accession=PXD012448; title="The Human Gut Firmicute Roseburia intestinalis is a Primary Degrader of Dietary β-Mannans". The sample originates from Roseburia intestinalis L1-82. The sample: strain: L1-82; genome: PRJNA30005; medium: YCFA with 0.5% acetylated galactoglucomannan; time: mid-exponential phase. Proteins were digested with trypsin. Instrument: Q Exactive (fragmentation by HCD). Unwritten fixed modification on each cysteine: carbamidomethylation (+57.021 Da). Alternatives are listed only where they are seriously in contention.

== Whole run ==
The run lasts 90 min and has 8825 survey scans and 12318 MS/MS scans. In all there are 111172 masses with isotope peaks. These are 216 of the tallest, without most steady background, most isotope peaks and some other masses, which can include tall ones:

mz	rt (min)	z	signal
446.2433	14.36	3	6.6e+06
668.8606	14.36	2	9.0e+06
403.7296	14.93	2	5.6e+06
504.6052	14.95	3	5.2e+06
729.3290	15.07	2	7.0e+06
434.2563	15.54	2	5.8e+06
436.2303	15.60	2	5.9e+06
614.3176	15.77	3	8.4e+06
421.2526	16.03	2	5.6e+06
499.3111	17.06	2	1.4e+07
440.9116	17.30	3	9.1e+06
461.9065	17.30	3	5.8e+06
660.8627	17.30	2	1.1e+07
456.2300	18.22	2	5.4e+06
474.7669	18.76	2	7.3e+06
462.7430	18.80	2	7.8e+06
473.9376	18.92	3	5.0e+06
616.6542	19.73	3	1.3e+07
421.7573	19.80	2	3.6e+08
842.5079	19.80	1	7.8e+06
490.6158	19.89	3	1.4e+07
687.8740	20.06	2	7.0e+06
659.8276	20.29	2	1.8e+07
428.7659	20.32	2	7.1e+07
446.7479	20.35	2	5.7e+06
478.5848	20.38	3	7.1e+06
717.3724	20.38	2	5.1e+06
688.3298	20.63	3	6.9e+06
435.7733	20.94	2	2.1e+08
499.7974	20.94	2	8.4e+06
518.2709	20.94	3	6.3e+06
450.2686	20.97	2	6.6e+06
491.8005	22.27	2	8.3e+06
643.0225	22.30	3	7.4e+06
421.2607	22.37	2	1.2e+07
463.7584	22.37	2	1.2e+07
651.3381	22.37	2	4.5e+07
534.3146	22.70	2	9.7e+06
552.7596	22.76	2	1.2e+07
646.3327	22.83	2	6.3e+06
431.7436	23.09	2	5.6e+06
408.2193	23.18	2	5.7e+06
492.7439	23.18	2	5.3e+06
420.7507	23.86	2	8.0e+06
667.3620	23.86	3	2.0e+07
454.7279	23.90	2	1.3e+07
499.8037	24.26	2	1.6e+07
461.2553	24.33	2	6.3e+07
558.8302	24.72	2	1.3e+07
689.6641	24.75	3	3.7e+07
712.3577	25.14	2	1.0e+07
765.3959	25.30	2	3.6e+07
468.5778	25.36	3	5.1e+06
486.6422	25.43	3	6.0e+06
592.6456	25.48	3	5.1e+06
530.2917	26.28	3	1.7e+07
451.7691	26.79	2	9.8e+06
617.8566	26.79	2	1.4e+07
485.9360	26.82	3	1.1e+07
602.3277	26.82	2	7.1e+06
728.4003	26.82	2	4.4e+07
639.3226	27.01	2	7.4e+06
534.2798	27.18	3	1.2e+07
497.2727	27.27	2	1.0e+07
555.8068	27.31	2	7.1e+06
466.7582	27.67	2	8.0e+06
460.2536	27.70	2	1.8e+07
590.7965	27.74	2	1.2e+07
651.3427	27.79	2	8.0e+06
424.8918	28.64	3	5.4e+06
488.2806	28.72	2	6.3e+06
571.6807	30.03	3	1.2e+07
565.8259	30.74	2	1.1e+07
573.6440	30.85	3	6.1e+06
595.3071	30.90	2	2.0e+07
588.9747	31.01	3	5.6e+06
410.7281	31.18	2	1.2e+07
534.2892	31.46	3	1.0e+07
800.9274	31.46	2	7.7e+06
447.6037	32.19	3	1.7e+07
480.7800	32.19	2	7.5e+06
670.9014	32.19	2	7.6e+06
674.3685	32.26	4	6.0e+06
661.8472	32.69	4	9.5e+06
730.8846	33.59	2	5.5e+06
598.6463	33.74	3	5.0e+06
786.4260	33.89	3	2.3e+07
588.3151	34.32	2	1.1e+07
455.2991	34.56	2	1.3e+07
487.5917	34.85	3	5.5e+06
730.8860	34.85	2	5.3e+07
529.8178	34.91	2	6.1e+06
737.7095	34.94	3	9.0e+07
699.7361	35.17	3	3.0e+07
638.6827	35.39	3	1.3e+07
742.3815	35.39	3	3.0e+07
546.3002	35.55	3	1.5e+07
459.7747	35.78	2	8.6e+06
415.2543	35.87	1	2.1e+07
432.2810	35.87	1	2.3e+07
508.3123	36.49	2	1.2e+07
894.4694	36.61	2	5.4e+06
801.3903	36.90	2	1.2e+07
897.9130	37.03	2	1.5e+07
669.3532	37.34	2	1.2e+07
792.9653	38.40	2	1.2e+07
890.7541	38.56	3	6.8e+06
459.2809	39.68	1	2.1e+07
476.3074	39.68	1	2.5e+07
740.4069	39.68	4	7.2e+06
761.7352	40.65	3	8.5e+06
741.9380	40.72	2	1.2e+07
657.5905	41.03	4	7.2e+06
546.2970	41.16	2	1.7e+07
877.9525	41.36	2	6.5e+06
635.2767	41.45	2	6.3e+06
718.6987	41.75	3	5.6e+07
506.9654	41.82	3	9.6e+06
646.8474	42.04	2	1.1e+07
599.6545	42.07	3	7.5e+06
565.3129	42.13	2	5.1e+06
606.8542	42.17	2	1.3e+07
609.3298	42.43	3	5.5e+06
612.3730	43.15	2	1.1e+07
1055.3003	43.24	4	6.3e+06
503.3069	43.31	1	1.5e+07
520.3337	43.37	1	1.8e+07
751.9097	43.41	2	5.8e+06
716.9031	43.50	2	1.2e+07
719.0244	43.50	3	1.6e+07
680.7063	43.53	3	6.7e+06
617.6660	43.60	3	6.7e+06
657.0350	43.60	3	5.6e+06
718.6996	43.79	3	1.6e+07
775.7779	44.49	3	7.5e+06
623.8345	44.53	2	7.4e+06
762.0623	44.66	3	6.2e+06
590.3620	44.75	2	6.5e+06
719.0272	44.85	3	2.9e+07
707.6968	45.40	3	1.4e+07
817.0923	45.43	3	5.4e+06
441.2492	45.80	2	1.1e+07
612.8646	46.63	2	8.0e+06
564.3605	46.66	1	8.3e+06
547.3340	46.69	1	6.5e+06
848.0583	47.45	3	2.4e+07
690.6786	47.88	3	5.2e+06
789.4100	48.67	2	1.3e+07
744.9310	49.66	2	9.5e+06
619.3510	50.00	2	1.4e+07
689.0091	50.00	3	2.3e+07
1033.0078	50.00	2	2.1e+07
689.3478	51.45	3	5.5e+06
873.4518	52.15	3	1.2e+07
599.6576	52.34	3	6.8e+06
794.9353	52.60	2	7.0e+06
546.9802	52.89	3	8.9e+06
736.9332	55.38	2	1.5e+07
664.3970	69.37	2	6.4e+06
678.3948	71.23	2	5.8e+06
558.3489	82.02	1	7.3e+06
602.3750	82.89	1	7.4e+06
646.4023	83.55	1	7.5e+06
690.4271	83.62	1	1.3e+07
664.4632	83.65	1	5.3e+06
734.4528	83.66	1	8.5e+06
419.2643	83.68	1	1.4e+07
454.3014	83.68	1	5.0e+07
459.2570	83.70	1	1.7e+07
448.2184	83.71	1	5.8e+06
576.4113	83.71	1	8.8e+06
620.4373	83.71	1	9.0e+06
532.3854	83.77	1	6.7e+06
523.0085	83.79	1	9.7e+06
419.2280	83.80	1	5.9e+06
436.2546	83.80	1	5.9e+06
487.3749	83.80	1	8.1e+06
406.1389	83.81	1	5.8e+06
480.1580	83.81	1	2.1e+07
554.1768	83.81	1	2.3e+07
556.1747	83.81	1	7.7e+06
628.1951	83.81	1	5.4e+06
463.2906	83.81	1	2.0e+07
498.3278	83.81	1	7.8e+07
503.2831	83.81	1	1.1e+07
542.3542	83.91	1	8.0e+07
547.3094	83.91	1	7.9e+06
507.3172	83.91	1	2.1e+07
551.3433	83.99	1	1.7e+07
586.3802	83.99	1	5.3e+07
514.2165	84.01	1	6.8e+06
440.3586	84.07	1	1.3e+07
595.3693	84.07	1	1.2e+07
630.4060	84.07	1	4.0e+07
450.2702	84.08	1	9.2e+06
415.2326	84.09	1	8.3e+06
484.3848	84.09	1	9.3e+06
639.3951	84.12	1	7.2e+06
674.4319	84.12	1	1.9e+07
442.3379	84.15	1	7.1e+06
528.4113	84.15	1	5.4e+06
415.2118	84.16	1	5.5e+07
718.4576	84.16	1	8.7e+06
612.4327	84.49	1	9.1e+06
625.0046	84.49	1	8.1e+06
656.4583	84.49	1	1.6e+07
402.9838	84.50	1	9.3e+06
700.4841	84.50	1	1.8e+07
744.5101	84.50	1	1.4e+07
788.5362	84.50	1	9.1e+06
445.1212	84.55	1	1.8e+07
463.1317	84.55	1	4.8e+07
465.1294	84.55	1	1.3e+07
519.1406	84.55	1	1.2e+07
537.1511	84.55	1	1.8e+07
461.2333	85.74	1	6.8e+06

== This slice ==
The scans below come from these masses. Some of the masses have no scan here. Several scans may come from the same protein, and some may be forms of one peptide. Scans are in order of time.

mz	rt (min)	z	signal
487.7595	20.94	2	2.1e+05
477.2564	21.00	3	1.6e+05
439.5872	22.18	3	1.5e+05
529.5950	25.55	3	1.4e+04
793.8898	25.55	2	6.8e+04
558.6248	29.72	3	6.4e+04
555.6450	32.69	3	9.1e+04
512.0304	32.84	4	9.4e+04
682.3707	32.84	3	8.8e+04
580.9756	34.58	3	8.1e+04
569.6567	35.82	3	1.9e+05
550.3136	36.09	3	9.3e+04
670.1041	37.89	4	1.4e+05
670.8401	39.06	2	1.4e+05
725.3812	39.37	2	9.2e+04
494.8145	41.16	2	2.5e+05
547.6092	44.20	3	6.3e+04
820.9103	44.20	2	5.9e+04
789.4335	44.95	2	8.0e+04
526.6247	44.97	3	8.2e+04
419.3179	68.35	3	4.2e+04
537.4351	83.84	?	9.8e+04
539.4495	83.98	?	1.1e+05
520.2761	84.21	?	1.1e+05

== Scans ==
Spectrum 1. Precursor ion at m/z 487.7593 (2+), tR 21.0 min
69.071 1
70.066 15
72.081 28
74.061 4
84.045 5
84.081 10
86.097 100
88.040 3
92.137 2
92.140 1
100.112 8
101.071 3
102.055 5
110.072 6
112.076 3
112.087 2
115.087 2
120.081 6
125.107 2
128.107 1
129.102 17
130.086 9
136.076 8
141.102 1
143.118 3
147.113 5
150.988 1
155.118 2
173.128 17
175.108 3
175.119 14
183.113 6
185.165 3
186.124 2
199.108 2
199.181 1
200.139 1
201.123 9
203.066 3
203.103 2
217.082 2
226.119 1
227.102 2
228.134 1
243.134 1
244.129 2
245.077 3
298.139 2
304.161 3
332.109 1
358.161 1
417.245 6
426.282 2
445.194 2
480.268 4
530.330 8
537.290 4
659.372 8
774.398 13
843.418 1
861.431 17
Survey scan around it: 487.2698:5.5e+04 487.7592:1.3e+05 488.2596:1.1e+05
First choice: LSDELIER
Conf.: probable, 90%
Not ruled out: nothing close
From: Formate--tetrahydrofolate ligase (fhs, C7GE64)
Peaks accounted for: 84.05 = immonium E-H2O | 86.10 = immonium L/I | 88.04 = immonium D | 102.06 = immonium E | 112.09 = immonium R-NH3 | 173.13 = a2 | 175.12 = y1 | 183.11 = b2-H2O | 201.12 = b2 | 203.07 = SD internal | 217.08 = DE-CO internal | 243.13 = EL internal | 245.08 = DE internal | 298.14 = b3-H2O | 304.16 = y2 | 332.11 = SDE internal | 358.16 = DEL internal | 417.25 = y3 | 445.19 = b4 | 530.33 = y4 | 659.37 = y5 | 774.40 = y6 | 843.42 = y7-H2O | 861.43 = y7

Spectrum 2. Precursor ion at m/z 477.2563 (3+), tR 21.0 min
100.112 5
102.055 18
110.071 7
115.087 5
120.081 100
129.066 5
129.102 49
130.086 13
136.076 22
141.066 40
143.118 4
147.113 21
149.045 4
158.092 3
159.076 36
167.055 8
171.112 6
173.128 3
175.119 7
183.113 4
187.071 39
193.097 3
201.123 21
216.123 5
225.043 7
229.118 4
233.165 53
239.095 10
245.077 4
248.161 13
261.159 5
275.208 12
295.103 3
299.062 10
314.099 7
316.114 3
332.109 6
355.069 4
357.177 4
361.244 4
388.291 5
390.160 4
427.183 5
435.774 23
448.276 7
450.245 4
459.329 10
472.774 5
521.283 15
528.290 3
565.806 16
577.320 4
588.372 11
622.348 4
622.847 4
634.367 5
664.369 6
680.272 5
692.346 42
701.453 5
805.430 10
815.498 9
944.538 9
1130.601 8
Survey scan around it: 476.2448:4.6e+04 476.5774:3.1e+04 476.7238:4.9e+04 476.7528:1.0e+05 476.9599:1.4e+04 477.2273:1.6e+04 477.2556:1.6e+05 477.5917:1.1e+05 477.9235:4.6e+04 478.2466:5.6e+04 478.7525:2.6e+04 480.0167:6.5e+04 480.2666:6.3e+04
First choice: ADLGEENLEALKK
Conf.: confident, 99%
Not ruled out: nothing close
From: Formate--tetrahydrofolate ligase (fhs, C7GE64)
Peaks accounted for: 102.06 = immonium E | 129.10 = y1-H2O | 130.09 = y1-NH3 | 147.11 = y1 | 159.08 = a2 | 187.07 = b2 | 275.21 = y2 | 316.11 = GEE internal | 357.18 = b4 | 388.29 = y3 | 459.33 = y4 | 472.77 = y8++ | 528.29 = y9-H2O++ | 565.81 = y10++ | 588.37 = y5 | 622.35 = y11++ | 622.85 = y11++ M+1 | 701.45 = y6 | 815.50 = y7 | 944.54 = y8 | 1130.60 = y10
Likely also present: EHNNANIIAFGAR (3+, m/z 476.25): 175.12 = y1 | 450.25 = y4 | 521.28 = y5 | 634.37 = y6 | 680.27 = b6

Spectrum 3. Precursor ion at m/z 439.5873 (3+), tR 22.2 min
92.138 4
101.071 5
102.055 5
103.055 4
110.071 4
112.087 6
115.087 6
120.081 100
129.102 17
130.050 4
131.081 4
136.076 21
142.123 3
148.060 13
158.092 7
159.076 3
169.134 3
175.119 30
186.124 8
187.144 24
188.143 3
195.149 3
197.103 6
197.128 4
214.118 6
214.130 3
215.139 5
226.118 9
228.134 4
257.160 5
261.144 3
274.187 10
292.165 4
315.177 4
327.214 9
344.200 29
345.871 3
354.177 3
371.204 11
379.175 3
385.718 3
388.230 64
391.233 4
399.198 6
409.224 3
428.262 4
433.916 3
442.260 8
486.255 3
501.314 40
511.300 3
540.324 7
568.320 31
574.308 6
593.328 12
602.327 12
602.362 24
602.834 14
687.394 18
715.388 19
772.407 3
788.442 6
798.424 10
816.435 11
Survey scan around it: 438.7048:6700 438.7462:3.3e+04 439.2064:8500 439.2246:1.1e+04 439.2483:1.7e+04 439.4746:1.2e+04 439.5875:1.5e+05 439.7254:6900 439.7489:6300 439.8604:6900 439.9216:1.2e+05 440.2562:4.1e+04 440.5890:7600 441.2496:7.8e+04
First choice: LGRPSGFTINVR
Conf.: confident, 99%
Not ruled out: nothing close
From: Formate--tetrahydrofolate ligase (fhs, C7GE64)
Peaks accounted for: 112.09 = immonium R-NH3 | 120.08 = immonium F | 158.09 = y1-NH3 | 175.12 = y1 | 186.12 = NV-CO internal | 187.14 = TI-CO internal | 197.13 = TI-H2O internal | 214.12 = NV internal | 214.13 = GR internal | 215.14 = TI internal | 228.13 = IN internal | 257.16 = y2-NH3 | 274.19 = y2 | 327.21 = b3 | 371.20 = y3-NH3 | 388.23 = y3 | 501.31 = y4 | 511.30 = b5 | 540.32 = a6 | 568.32 = b6 | 593.33 = y11-H2O++ | 602.33 = y11++ | 602.36 = y5 | 687.39 = a7 | 715.39 = b7 | 788.44 = y7-H2O | 798.42 = b8-H2O | 816.44 = b8

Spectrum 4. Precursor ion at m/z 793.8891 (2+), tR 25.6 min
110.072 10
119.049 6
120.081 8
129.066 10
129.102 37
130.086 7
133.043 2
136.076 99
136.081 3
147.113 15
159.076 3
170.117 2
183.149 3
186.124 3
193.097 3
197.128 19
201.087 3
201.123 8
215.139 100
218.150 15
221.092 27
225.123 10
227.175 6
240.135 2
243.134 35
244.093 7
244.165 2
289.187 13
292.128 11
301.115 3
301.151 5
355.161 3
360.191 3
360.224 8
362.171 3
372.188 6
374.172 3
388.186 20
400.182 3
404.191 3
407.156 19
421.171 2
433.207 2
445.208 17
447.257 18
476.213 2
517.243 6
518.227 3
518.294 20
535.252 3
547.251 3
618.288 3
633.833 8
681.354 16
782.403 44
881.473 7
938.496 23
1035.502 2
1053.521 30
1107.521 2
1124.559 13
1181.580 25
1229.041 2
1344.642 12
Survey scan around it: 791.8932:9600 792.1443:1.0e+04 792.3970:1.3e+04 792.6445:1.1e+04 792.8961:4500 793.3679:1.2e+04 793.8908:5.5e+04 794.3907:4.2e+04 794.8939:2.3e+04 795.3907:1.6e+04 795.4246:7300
First choice: EIYGADGVTYASAAAK
Conf.: confident, 99%
Not ruled out: nothing close
From: Formate--tetrahydrofolate ligase (fhs, C7GE64)
Peaks accounted for: 129.07 = GA internal | 129.10 = y1-H2O | 130.09 = y1-NH3 | 136.08 = immonium Y | 147.11 = y1 | 159.08 = AS internal | 193.10 = YG-CO internal | 201.12 = y2-NH3 | 215.14 = a2 | 218.15 = y2 | 221.09 = YG internal | 225.12 = b2-H2O | 243.13 = b2 | 244.09 = GAD internal | 289.19 = y3 | 292.13 = YGA internal | 301.12 = GADG internal | 301.15 = ASAA internal | 360.22 = y4 | 388.19 = b3-H2O | 407.16 = YGAD internal | 445.21 = b4-H2O | 447.26 = y5 | 518.29 = y6 | 681.35 = y7 | 782.40 = y8 | 881.47 = y9 | 938.50 = y10 | 1035.50 = y11-H2O | 1053.52 = y11 | 1124.56 = y12 | 1181.58 = y13 | 1344.64 = y14

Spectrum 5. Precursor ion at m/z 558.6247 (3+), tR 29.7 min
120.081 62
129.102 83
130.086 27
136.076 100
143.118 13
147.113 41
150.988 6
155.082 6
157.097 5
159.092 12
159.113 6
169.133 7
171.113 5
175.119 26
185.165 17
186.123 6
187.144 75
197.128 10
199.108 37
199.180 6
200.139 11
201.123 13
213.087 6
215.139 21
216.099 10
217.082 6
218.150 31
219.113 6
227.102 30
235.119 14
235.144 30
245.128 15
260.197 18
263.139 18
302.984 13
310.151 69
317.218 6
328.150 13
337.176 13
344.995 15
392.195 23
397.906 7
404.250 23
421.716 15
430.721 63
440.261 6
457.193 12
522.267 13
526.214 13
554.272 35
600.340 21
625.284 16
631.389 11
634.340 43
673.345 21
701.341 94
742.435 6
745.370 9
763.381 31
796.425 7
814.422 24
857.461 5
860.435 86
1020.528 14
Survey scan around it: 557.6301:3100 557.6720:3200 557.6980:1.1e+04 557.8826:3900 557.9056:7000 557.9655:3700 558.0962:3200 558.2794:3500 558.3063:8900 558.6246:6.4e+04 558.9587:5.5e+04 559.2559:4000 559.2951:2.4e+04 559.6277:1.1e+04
First choice: TAHPFFLPETESVAK
Conf.: confident, 99%
Not ruled out: nothing close
From: Acetyltransferase, GNAT family (RIL182_03059, C7GD63)
Peaks accounted for: 120.08 = immonium F | 129.10 = y1-H2O | 130.09 = y1-NH3 | 143.12 = VA-CO internal | 147.11 = y1 | 155.08 = b2-H2O | 159.11 = y3++ | 171.11 = VA internal | 199.11 = PE-CO internal | 200.14 = y2-H2O | 201.12 = y2-NH3 | 217.08 = ES internal | 218.15 = y2 | 227.10 = PE internal | 235.12 = HP internal | 245.13 = PF internal | 310.15 = b3 | 317.22 = y3 | 328.15 = PET internal | 392.20 = PFF internal | 404.25 = y4 | 421.72 = y8-H2O++ | 430.72 = y8++ | 457.19 = PETE internal | 554.27 = b5 | 634.34 = y6 | 673.35 = a6 | 701.34 = b6 | 745.37 = y7-H2O | 763.38 = y7 | 814.42 = b7 | 860.44 = y8

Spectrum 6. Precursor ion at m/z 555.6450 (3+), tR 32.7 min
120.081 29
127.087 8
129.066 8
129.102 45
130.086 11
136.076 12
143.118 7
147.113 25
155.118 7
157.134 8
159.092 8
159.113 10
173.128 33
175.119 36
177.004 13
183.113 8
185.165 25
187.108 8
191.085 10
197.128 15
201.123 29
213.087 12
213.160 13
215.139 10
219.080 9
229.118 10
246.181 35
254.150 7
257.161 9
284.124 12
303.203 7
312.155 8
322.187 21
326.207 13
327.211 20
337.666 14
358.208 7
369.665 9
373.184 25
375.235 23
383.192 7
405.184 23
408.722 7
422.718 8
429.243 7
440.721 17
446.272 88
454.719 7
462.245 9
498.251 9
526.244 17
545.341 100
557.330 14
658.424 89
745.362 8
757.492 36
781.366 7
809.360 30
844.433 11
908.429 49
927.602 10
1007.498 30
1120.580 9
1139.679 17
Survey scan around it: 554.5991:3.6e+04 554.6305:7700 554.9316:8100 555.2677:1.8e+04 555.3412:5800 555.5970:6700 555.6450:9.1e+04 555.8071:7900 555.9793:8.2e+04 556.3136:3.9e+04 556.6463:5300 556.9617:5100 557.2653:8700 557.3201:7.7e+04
First choice: M[+15.9949]AGLHPDAVVLVATVR
Conf.: confident, 99%
Not ruled out: nothing close
From: Formate--tetrahydrofolate ligase (fhs, C7GE64)
Peaks accounted for: 129.07 = AG internal | 173.13 = TV-CO internal | 175.12 = y1 | 183.11 = TV-H2O internal | 185.17 = VL-CO internal | 191.09 = a2 | 201.12 = TV internal | 213.09 = PD internal | 213.16 = VL internal | 219.08 = b2 | 257.16 = y2-NH3 | 284.12 = PDA internal | 312.16 = b6++ | 358.21 = y3-NH3 | 369.67 = b7++ | 375.24 = y3 | 383.19 = PDAV internal | 405.18 = b8++ | 429.24 = y4-NH3 | 446.27 = y4 | 454.72 = b9++ | 462.25 = b5-CH4SO | 498.25 = a5 | 526.24 = b5 | 545.34 = y5 | 658.42 = y6 | 745.36 = b8-CH4SO | 757.49 = y7 | 781.37 = a8 | 809.36 = b8 | 844.43 = b9-CH4SO | 908.43 = b9 | 927.60 = y9 | 1007.50 = b10 | 1120.58 = b11 | 1139.68 = y11

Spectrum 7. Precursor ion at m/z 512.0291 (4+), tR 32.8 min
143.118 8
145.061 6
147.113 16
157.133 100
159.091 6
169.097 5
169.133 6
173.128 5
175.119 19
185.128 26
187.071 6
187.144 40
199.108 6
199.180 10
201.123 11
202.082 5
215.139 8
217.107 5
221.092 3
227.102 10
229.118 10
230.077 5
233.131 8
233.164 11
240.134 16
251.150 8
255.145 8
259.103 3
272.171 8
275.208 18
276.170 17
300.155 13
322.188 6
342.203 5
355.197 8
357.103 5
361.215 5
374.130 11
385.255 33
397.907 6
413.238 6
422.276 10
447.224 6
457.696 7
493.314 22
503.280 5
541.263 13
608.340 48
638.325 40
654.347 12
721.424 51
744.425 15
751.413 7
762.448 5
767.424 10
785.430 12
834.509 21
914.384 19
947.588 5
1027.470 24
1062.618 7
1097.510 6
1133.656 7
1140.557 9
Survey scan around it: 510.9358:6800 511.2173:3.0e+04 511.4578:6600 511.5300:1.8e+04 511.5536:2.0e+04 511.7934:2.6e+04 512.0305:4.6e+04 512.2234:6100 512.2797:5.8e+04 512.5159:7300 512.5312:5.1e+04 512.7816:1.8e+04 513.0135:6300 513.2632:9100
First choice: ALSGNDPEKADLLIDAFKK
Conf.: confident, 99%
Not ruled out: nothing close
From: Uncharacterized protein (ROSINTL182_05732, C7G765)
Peaks accounted for: 145.06 = SG internal | 147.11 = y1 | 157.13 = a2 | 173.13 = LS-CO internal | 185.13 = b2 | 187.07 = AD internal | 199.11 = PE-CO internal | 201.12 = LS internal | 202.08 = ND-CO internal | 227.10 = PE internal | 229.12 = DL internal | 230.08 = ND internal | 259.10 = SGN internal | 275.21 = y2 | 276.17 = FK internal | 300.16 = ADL internal | 342.20 = DLL internal | 355.20 = PEK internal | 361.22 = y6++ | 374.13 = SGND internal | 413.24 = ADLL internal | 422.28 = y3 | 447.22 = IDAF internal | 493.31 = y4 | 541.26 = PEKAD internal | 608.34 = y5 | 654.35 = PEKADL internal | 721.42 = y6 | 744.43 = y13++ | 834.51 = y7 | 947.59 = y8 | 1062.62 = y9 | 1133.66 = y10

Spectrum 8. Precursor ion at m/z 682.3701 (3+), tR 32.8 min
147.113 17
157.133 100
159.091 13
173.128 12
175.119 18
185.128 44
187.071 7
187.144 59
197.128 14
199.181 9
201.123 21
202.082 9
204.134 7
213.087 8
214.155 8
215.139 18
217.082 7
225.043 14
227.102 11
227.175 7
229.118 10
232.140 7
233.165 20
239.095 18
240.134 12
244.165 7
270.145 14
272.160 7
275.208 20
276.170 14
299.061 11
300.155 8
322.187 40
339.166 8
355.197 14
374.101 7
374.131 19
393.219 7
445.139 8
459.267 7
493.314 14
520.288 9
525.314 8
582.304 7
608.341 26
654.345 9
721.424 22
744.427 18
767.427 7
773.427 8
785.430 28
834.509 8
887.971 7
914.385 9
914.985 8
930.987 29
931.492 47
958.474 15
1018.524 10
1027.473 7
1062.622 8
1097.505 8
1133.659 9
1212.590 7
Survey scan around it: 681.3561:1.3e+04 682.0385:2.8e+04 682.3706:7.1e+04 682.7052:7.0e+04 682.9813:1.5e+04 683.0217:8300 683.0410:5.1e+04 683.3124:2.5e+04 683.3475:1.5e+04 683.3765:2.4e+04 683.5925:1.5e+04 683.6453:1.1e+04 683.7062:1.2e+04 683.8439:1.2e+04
The same neutral mass as scan 7, in a different charge state and at about the same time. Shared peaks include that scan's y2, y4, y5, y6, y7, y9, y10 and y13++.
First choice: ALSGNDPEKADLLIDAFKK
Conf.: confident, 99%
Not ruled out: nothing close
From: Uncharacterized protein (ROSINTL182_05732, C7G765)
Peaks accounted for: 147.11 = y1 | 157.13 = a2 | 185.13 = b2 | 244.17 = a3 | 272.16 = b3 | 275.21 = y2 | 300.16 = ADL internal | 355.20 = PEK internal | 374.13 = SGND internal | 493.31 = y4 | 608.34 = y5 | 654.35 = PEKADL internal | 721.42 = y6 | 744.43 = y13++ | 834.51 = y7 | 930.99 = y17++ | 931.49 = y17++ M+1 | 1062.62 = y9 | 1133.66 = y10

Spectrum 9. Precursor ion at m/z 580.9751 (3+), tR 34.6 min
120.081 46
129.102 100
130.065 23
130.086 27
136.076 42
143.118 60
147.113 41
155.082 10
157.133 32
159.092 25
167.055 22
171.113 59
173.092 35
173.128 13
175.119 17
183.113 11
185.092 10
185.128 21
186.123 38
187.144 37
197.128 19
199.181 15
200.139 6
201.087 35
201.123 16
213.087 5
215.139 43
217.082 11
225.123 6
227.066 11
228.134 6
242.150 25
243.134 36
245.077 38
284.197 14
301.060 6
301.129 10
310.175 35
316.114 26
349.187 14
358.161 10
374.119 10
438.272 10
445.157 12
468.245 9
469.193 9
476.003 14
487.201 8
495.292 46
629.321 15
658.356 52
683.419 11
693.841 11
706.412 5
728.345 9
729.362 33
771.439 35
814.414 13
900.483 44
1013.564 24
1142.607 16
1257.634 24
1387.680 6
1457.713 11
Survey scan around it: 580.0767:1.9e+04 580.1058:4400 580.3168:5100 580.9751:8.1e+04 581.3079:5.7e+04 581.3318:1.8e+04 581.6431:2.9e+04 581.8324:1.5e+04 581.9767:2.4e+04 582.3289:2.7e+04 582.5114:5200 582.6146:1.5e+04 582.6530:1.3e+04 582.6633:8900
First choice: LGIAEDELELYGKYK
Conf.: confident, 99%
Not ruled out: nothing close
From: Formate--tetrahydrofolate ligase (fhs, C7GE64)
Peaks accounted for: 129.10 = y1-H2O | 130.09 = y1-NH3 | 136.08 = immonium Y | 143.12 = a2 | 147.11 = y1 | 157.13 = IA-CO internal | 171.11 = b2 | 173.09 = AE-CO internal | 185.13 = IA internal | 186.12 = GK internal | 201.09 = AE internal | 215.14 = EL-CO internal | 217.08 = ED-CO internal | 225.12 = EL-H2O internal | 227.07 = ED-H2O internal | 242.15 = GIA internal | 243.13 = EL internal | 245.08 = ED internal | 284.20 = b3 | 310.18 = y2 | 316.11 = AED internal | 349.19 = YGK internal | 358.16 = DEL internal | 374.12 = EDE internal | 438.27 = y3 | 445.16 = AEDE internal | 487.20 = EDEL internal | 495.29 = y4 | 629.32 = y10++ | 658.36 = y5 | 693.84 = y11++ | 728.35 = b7 | 729.36 = y12++ | 771.44 = y6 | 814.41 = y14++ | 900.48 = y7 | 1013.56 = y8 | 1142.61 = y9 | 1257.63 = y10 | 1457.71 = y12

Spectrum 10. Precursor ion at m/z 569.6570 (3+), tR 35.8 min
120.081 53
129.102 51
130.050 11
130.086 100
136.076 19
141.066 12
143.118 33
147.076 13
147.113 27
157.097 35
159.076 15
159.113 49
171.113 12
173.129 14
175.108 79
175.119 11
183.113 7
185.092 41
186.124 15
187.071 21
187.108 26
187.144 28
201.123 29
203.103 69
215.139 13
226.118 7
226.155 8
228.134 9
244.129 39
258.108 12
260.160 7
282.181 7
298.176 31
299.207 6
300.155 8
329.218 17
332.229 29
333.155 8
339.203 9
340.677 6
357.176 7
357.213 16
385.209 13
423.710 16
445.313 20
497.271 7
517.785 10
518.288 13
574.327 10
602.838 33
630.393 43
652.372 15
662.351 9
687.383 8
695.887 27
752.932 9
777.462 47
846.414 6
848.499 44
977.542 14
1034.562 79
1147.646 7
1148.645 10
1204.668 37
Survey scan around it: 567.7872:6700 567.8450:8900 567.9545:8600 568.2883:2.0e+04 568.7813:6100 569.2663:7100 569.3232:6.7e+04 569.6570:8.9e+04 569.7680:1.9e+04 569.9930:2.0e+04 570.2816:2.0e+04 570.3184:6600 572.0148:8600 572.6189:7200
First choice: TTISVGLGEAFGQLGKK with an M+1 precursor
Conf.: confident, 99%
Not ruled out: nothing close
From: Formate--tetrahydrofolate ligase (fhs, C7GE64)
Peaks accounted for: 120.08 = immonium F | 129.10 = y1-H2O | 130.09 = y1-NH3 | 143.12 = GL-CO internal | 147.11 = y1 | 157.10 = VG internal | 159.08 = GE-CO internal | 159.11 = SV-CO internal | 171.11 = GL internal | 173.13 = IS-CO internal | 175.11 = a2 | 183.11 = IS-H2O internal | 185.09 = b2-H2O | 186.12 = GK internal | 187.07 = GE internal | 187.11 = SV internal | 187.14 = TI-CO internal | 201.12 = IS internal | 203.10 = b2 | 215.14 = TI internal | 226.12 = SVG-H2O internal | 228.13 = GLG internal | 244.13 = SVG internal | 258.11 = GEA internal | 298.18 = b3-H2O | 299.21 = LGK internal | 300.16 = LGE internal | 332.23 = y3 | 333.16 = FGQ internal | 357.18 = GLGE internal | 357.21 = ISVG internal | 385.21 = b4-H2O | 445.31 = y4 | 517.79 = y10++ | 518.29 = y10++ M+1 | 574.33 = y11++ | 602.84 = y12++ | 630.39 = y6 | 652.37 = y13++ | 695.89 = y14++ | 777.46 = y7 | 848.50 = y8 | 977.54 = y9 | 1034.56 = y10 | 1147.65 = y11 | 1148.65 = y11 M+1 | 1204.67 = y12

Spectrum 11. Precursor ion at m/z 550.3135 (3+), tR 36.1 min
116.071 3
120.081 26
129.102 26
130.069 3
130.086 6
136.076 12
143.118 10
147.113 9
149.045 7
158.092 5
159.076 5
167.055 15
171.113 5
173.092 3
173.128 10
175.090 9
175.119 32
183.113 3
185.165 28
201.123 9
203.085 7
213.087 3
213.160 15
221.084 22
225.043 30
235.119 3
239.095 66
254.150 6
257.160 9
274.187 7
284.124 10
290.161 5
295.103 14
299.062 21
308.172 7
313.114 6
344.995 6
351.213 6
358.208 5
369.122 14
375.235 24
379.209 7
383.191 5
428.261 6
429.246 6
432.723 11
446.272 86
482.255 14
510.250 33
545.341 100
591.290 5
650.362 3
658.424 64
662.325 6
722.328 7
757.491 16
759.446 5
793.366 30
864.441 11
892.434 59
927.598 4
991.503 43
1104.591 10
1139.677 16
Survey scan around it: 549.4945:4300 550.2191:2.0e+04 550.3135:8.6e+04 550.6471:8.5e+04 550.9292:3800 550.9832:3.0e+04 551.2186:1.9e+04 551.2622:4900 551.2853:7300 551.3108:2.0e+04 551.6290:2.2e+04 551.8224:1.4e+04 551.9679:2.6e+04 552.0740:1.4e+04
Relative to scan 6, this peptide measures about 15.99 Da lighter. Recurring here: scan 6's y1, y3, y4, y5, y6, y7, y9 and y11. Shifted by that mass: scan 6's b2 to 203.09, b5 to 510.25, b8 to 793.37, b9 to 892.43, b10 to 991.50.
First choice: MAGLHPDAVVLVATVR
Conf.: confident, 99%
Not ruled out: nothing close
From: Formate--tetrahydrofolate ligase (fhs, C7GE64)
Peaks accounted for: 143.12 = GL-CO internal | 158.09 = y1-NH3 | 171.11 = GL internal | 173.09 = AT internal | 173.13 = TV-CO internal | 175.09 = a2 | 175.12 = y1 | 183.11 = TV-H2O internal | 185.17 = VL-CO internal | 201.12 = TV internal | 203.09 = b2 | 213.09 = PD internal | 213.16 = VL internal | 235.12 = HP internal | 257.16 = y2-NH3 | 274.19 = y2 | 284.12 = PDA internal | 308.17 = GLH internal | 358.21 = y3-NH3 | 375.24 = y3 | 379.21 = AGLH internal | 383.19 = PDAV internal | 428.26 = y4-H2O | 429.25 = y4-NH3 | 446.27 = y4 | 482.26 = a5 | 510.25 = b5 | 545.34 = y5 | 658.42 = y6 | 722.33 = b7 | 757.49 = y7 | 759.45 = y15++ | 793.37 = b8 | 864.44 = a9 | 892.43 = b9 | 927.60 = y9 | 991.50 = b10 | 1104.59 = b11 | 1139.68 = y11

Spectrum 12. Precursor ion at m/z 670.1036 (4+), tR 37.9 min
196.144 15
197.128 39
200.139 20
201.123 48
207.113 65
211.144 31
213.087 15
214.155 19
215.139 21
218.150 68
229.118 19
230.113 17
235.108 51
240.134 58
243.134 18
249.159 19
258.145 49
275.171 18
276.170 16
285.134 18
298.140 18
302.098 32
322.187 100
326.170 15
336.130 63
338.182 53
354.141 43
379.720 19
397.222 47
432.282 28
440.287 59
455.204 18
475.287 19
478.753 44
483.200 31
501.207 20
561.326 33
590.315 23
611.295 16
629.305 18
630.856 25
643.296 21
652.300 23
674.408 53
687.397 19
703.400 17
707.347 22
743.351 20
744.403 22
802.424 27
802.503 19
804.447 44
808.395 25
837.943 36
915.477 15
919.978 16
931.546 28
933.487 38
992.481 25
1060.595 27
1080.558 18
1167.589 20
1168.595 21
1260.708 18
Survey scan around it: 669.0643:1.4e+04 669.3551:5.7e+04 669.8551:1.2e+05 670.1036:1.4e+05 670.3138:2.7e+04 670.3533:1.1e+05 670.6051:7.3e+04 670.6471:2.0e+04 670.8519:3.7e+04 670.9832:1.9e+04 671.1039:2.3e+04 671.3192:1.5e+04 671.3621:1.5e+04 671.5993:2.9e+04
First choice: ESHFKPLYADDLSLEEKIETIAK with an M+1 precursor
Conf.: confident, 99%
Not ruled out: nothing close
From: Formate--tetrahydrofolate ligase (fhs, C7GE64)
Peaks accounted for: 200.14 = y2-H2O | 201.12 = y2-NH3 | 218.15 = y2 | 302.10 = ADD internal | 336.13 = b3-H2O | 354.14 = b3 | 432.28 = y4 | 483.20 = b4-H2O | 501.21 = b4 | 561.33 = y5 | 611.30 = b5-H2O | 629.31 = b5 | 630.86 = y11++ | 643.30 = b11-H2O++ | 652.30 = b11++ | 674.41 = y6 | 687.40 = y12++ | 743.35 = b13-H2O++ | 802.42 = y14++ | 802.50 = y7 | 837.94 = y15++ | 931.55 = y8 | 1060.60 = y9 | 1260.71 = y11

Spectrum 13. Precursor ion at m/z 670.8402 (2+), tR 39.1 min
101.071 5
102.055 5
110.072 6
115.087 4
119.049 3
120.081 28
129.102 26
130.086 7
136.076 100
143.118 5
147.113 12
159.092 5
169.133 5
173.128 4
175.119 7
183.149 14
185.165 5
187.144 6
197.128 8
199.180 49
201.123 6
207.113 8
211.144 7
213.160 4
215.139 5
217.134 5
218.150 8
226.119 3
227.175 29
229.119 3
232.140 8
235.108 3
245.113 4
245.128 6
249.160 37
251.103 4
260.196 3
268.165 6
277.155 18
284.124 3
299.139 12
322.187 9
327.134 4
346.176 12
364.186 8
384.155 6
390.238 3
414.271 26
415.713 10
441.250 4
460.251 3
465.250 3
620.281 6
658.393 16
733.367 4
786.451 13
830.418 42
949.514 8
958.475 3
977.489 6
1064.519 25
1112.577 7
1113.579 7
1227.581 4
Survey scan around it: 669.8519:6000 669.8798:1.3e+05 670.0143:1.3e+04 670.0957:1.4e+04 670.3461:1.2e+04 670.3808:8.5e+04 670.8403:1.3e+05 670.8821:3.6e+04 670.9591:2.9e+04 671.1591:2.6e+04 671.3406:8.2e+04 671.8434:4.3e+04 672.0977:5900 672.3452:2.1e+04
First choice: IYSFPLCVEGR
Conf.: confident, 99%
Not ruled out: nothing close
From: ABC transporter, solute-binding protein (RIL182_04007, C7G9B6)
Peaks accounted for: 102.06 = immonium E | 120.08 = immonium F | 136.08 = immonium Y | 175.12 = y1 | 183.15 = PL-CO internal | 201.12 = VE-CO internal | 207.11 = SF-CO internal | 211.14 = PL internal | 217.13 = FP-CO internal | 229.12 = VE internal | 232.14 = y2 | 235.11 = SF internal | 245.13 = FP internal | 249.16 = a2 | 251.10 = YS internal | 277.16 = b2 | 346.18 = b3-H2O | 364.19 = b3 | 415.71 = y7++ | 460.25 = y4 | 620.28 = y5 | 733.37 = y6 | 830.42 = y7 | 977.49 = y8 | 1064.52 = y9 | 1227.58 = y10
Likely also present: IIYYGAPFPVAK (2+, m/z 669.88): 147.11 = y1 | 218.15 = y2 | 227.18 = b2 | 390.24 = b3 | 414.27 = y4 | 658.39 = y6 | 786.45 = y8 | 949.51 = y9 | 1112.58 = y10

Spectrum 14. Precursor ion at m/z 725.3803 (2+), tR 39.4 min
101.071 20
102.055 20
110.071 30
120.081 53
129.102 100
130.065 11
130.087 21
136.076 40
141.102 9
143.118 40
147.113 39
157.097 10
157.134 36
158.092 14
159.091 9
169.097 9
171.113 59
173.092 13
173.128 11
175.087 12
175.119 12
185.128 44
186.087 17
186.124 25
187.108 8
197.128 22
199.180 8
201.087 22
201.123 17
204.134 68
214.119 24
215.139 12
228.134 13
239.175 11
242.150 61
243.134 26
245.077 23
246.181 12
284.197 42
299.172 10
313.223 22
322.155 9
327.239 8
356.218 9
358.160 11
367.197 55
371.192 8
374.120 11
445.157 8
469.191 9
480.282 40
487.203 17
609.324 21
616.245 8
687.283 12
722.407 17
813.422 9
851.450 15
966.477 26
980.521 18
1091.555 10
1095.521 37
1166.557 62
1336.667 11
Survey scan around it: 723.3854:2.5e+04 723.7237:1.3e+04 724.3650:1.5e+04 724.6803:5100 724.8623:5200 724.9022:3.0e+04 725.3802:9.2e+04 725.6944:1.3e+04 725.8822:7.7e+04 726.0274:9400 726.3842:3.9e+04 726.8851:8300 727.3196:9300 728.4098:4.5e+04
Relative to scan 9, this peptide measures about 291.16 Da lighter. The peaks in common include that scan's b2, b3 and y1. Shifted by that mass: that scan's y4 to 204.13 (y2 here), y5 to 367.20 (y3 here), y6 to 480.28 (y4 here), y7 to 609.32 (y5 here), y8 to 722.41 (y6 here).
First choice: LGIAEDELELYGK
Conf.: confident, 99%
Not ruled out: nothing close
From: Formate--tetrahydrofolate ligase (fhs, C7GE64)
Peaks accounted for: 102.06 = immonium E | 129.10 = y1-H2O | 130.09 = y1-NH3 | 136.08 = immonium Y | 143.12 = a2 | 147.11 = y1 | 157.13 = IA-CO internal | 171.11 = b2 | 173.09 = AE-CO internal | 185.13 = IA internal | 186.12 = y2-H2O | 187.11 = y2-NH3 | 201.09 = AE internal | 204.13 = y2 | 215.14 = EL-CO internal | 242.15 = GIA internal | 243.13 = EL internal | 245.08 = ED internal | 284.20 = b3 | 356.22 = LEL internal | 358.16 = DEL internal | 367.20 = y3 | 371.19 = GIAE internal | 374.12 = EDE internal | 445.16 = AEDE internal | 480.28 = y4 | 487.20 = EDEL internal | 609.32 = y5 | 722.41 = y6 | 851.45 = y7 | 966.48 = y8 | 1095.52 = y9 | 1166.56 = y10 | 1336.67 = y12

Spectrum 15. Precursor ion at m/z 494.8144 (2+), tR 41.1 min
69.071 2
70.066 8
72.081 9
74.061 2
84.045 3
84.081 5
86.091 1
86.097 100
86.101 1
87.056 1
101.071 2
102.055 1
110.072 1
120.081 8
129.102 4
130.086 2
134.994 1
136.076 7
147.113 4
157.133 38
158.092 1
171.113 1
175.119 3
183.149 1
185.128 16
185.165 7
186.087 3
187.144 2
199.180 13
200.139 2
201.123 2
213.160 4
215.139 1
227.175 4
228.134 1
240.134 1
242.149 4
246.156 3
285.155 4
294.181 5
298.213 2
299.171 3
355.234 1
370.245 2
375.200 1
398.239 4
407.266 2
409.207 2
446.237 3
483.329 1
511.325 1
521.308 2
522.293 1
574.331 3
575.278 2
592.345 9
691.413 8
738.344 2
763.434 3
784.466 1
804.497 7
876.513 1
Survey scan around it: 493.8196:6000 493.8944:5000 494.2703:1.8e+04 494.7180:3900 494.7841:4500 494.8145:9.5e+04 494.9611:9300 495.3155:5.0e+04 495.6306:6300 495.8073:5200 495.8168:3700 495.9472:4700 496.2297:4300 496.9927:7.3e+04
First choice: AIIVANLFK
Conf.: confident, 99%
Not ruled out: nothing close
From: Uncharacterized protein (RIL182_01214, C7GE12)
Peaks accounted for: 72.08 = immonium V | 84.08 = immonium K-NH3 | 86.10 = immonium L/I | 87.06 = immonium N | 120.08 = immonium F | 129.10 = y1-H2O | 130.09 = y1-NH3 | 147.11 = y1 | 157.13 = a2 | 158.09 = AN-CO internal | 171.11 = VA internal | 185.13 = b2 | 185.17 = IV-CO internal | 186.09 = AN internal | 199.18 = II-CO internal | 200.14 = NL-CO internal | 213.16 = IV internal | 227.18 = II internal | 228.13 = NL internal | 285.16 = VAN internal | 294.18 = y2 | 298.21 = b3 | 299.17 = ANL internal | 398.24 = IVAN internal | 407.27 = y3 | 521.31 = y4 | 592.35 = y5 | 691.41 = y6 | 804.50 = y7
Likely also present: IAFTVTIYEAEAR (3+, m/z 495.27): 175.12 = y1 | 246.16 = y2 | 375.20 = y3 | 446.24 = y4 | 575.28 = y5 | 738.34 = y6

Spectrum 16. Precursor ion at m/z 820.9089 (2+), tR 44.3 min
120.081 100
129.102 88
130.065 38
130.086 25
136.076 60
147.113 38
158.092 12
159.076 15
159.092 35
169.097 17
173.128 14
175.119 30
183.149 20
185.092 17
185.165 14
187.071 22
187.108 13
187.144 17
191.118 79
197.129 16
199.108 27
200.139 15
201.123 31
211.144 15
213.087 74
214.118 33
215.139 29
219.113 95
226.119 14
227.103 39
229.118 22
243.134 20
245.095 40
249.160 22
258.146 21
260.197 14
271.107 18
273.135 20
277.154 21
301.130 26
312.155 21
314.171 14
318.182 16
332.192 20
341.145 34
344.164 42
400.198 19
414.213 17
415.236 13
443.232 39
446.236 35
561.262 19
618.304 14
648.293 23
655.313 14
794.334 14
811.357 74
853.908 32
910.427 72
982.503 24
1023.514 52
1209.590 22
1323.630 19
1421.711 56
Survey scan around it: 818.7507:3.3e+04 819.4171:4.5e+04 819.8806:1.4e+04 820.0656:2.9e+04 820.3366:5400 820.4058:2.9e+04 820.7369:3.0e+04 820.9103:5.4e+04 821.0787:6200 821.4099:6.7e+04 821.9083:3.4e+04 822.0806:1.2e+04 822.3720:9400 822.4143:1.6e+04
First choice: AFVNWLVYSDNGQK
Conf.: confident, 99%
Not ruled out: nothing close
From: ABC transporter, solute-binding protein (RIL182_04007, C7G9B6)
Peaks accounted for: 120.08 = immonium F | 129.10 = y1-H2O | 130.09 = y1-NH3 | 136.08 = immonium Y | 147.11 = y1 | 159.09 = immonium W | 191.12 = a2 | 214.12 = VN internal | 219.11 = b2 | 258.15 = y2-NH3 | 273.14 = NW-CO internal | 301.13 = NW internal | 318.18 = b3 | 332.19 = y3 | 400.20 = VNW internal | 414.21 = b4-H2O | 446.24 = y4 | 561.26 = y5 | 618.30 = b5 | 648.29 = y6 | 794.33 = y7-NH3 | 811.36 = y7 | 910.43 = y8 | 1023.51 = y9 | 1209.59 = y10 | 1323.63 = y11

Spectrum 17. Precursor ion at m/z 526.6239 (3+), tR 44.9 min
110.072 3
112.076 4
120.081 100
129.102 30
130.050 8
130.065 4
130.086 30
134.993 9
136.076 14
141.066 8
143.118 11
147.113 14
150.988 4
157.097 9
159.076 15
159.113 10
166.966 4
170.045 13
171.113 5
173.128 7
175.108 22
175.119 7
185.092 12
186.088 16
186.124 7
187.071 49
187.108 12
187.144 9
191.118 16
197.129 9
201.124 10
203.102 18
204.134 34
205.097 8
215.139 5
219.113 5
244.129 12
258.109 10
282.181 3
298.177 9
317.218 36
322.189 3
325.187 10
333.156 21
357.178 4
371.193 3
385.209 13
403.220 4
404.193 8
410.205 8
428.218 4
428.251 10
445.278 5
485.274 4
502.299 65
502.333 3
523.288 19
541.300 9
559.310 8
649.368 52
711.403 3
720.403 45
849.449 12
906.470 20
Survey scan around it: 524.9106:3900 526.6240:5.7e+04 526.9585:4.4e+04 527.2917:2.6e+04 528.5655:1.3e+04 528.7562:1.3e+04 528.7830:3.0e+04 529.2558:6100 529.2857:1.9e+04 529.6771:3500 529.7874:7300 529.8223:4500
First choice: TTISVGLGEAFGQLGK
Conf.: confident, 99%
Not ruled out: nothing close
From: Formate--tetrahydrofolate ligase (fhs, C7GE64)
Peaks accounted for: 120.08 = immonium F | 129.10 = y1-H2O | 130.09 = y1-NH3 | 143.12 = GL-CO internal | 147.11 = y1 | 157.10 = VG internal | 159.08 = GE-CO internal | 159.11 = y3++ | 171.11 = GL internal | 173.13 = IS-CO internal | 175.11 = a2 | 185.09 = b2-H2O | 186.09 = GQ internal | 186.12 = y2-H2O | 187.07 = GE internal | 187.11 = y2-NH3 | 187.14 = TI-CO internal | 191.12 = AF-CO internal | 197.13 = TI-H2O internal | 201.12 = IS internal | 203.10 = b2 | 204.13 = y2 | 205.10 = FG internal | 215.14 = TI internal | 219.11 = AF internal | 244.13 = SVG internal | 258.11 = GEA internal | 298.18 = b3-H2O | 317.22 = y3 | 325.19 = y6++ | 333.16 = FGQ internal | 357.18 = GLGE internal | 371.19 = LGEA internal | 385.21 = b4-H2O | 403.22 = b4 | 404.19 = AFGQ internal | 428.25 = y4-NH3 | 445.28 = y4 | 485.27 = y5-NH3 | 502.30 = y5 | 541.30 = b6-H2O | 559.31 = b6 | 649.37 = y6 | 711.40 = b8-H2O | 720.40 = y7 | 849.45 = y8 | 906.47 = y9

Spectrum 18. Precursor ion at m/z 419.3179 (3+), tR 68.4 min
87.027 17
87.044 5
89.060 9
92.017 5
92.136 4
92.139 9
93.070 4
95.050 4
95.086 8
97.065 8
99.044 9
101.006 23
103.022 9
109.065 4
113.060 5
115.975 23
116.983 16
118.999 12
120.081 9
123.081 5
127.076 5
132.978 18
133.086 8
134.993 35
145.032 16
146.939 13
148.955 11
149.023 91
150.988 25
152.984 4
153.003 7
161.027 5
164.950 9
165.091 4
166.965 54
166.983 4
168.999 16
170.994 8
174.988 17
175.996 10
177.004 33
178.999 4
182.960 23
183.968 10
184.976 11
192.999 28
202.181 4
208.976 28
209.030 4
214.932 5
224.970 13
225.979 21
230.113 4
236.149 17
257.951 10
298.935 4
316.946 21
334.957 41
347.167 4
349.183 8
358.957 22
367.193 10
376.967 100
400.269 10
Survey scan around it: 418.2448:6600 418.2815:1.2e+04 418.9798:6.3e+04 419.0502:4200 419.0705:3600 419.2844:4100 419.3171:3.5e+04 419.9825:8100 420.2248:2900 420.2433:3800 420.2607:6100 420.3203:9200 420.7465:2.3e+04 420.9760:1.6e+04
First choice: no reliable match

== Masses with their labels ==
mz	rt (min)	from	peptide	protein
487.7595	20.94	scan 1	LSDELIER	fhs
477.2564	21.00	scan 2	ADLGEENLEALKK	fhs
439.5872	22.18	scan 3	LGRPSGFTINVR	fhs
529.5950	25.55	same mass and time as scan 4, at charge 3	EIYGADGVTYASAAAK	fhs
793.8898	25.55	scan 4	EIYGADGVTYASAAAK	fhs
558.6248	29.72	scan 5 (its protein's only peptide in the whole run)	TAHPFFLPETESVAK	Acetyltransferase, GNAT family (C7GD63) (rests on one peptide)
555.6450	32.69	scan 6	M[+15.9949]AGLHPDAVVLVATVR	fhs
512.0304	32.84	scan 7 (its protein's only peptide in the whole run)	ALSGNDPEKADLLIDAFKK	Uncharacterized protein (C7G765) (rests on one peptide)
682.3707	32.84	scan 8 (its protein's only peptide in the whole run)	ALSGNDPEKADLLIDAFKK	Uncharacterized protein (C7G765) (rests on one peptide)
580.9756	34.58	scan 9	LGIAEDELELYGKYK	fhs
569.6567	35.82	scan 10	TTISVGLGEAFGQLGKK with an M+1 precursor	fhs
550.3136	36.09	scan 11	MAGLHPDAVVLVATVR	fhs
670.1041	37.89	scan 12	ESHFKPLYADDLSLEEKIETIAK with an M+1 precursor	fhs
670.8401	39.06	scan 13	IYSFPLCVEGR	ABC transporter, solute-binding protein (C7G9B6)
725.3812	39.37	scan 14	LGIAEDELELYGK	fhs
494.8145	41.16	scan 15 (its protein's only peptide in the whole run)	AIIVANLFK	Uncharacterized protein (C7GE12) (rests on one peptide)
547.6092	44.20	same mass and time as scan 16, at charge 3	AFVNWLVYSDNGQK	ABC transporter, solute-binding protein (C7G9B6)
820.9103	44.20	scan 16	AFVNWLVYSDNGQK	ABC transporter, solute-binding protein (C7G9B6)
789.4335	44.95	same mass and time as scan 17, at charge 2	TTISVGLGEAFGQLGK	fhs
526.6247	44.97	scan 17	TTISVGLGEAFGQLGK	fhs
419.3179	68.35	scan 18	unlabelled	-
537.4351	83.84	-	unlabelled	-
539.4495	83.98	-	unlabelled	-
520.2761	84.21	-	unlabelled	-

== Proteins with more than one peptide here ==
- Scans 1, 2, 3, 4, 6, 9, 10, 11, 12, 14 and 17: 10 peptides of Formate--tetrahydrofolate ligase (fhs, C7GE64). These scans cover residues 23-37, 40-47, 72-88, 317-332, 343-355, 431-469 and 500-511 of its 556 residues.
- Scans 13 and 16: 2 peptides of ABC transporter, solute-binding protein (RIL182_04007, C7G9B6). These scans cover residues 164-174 and 371-384 of its 464 residues.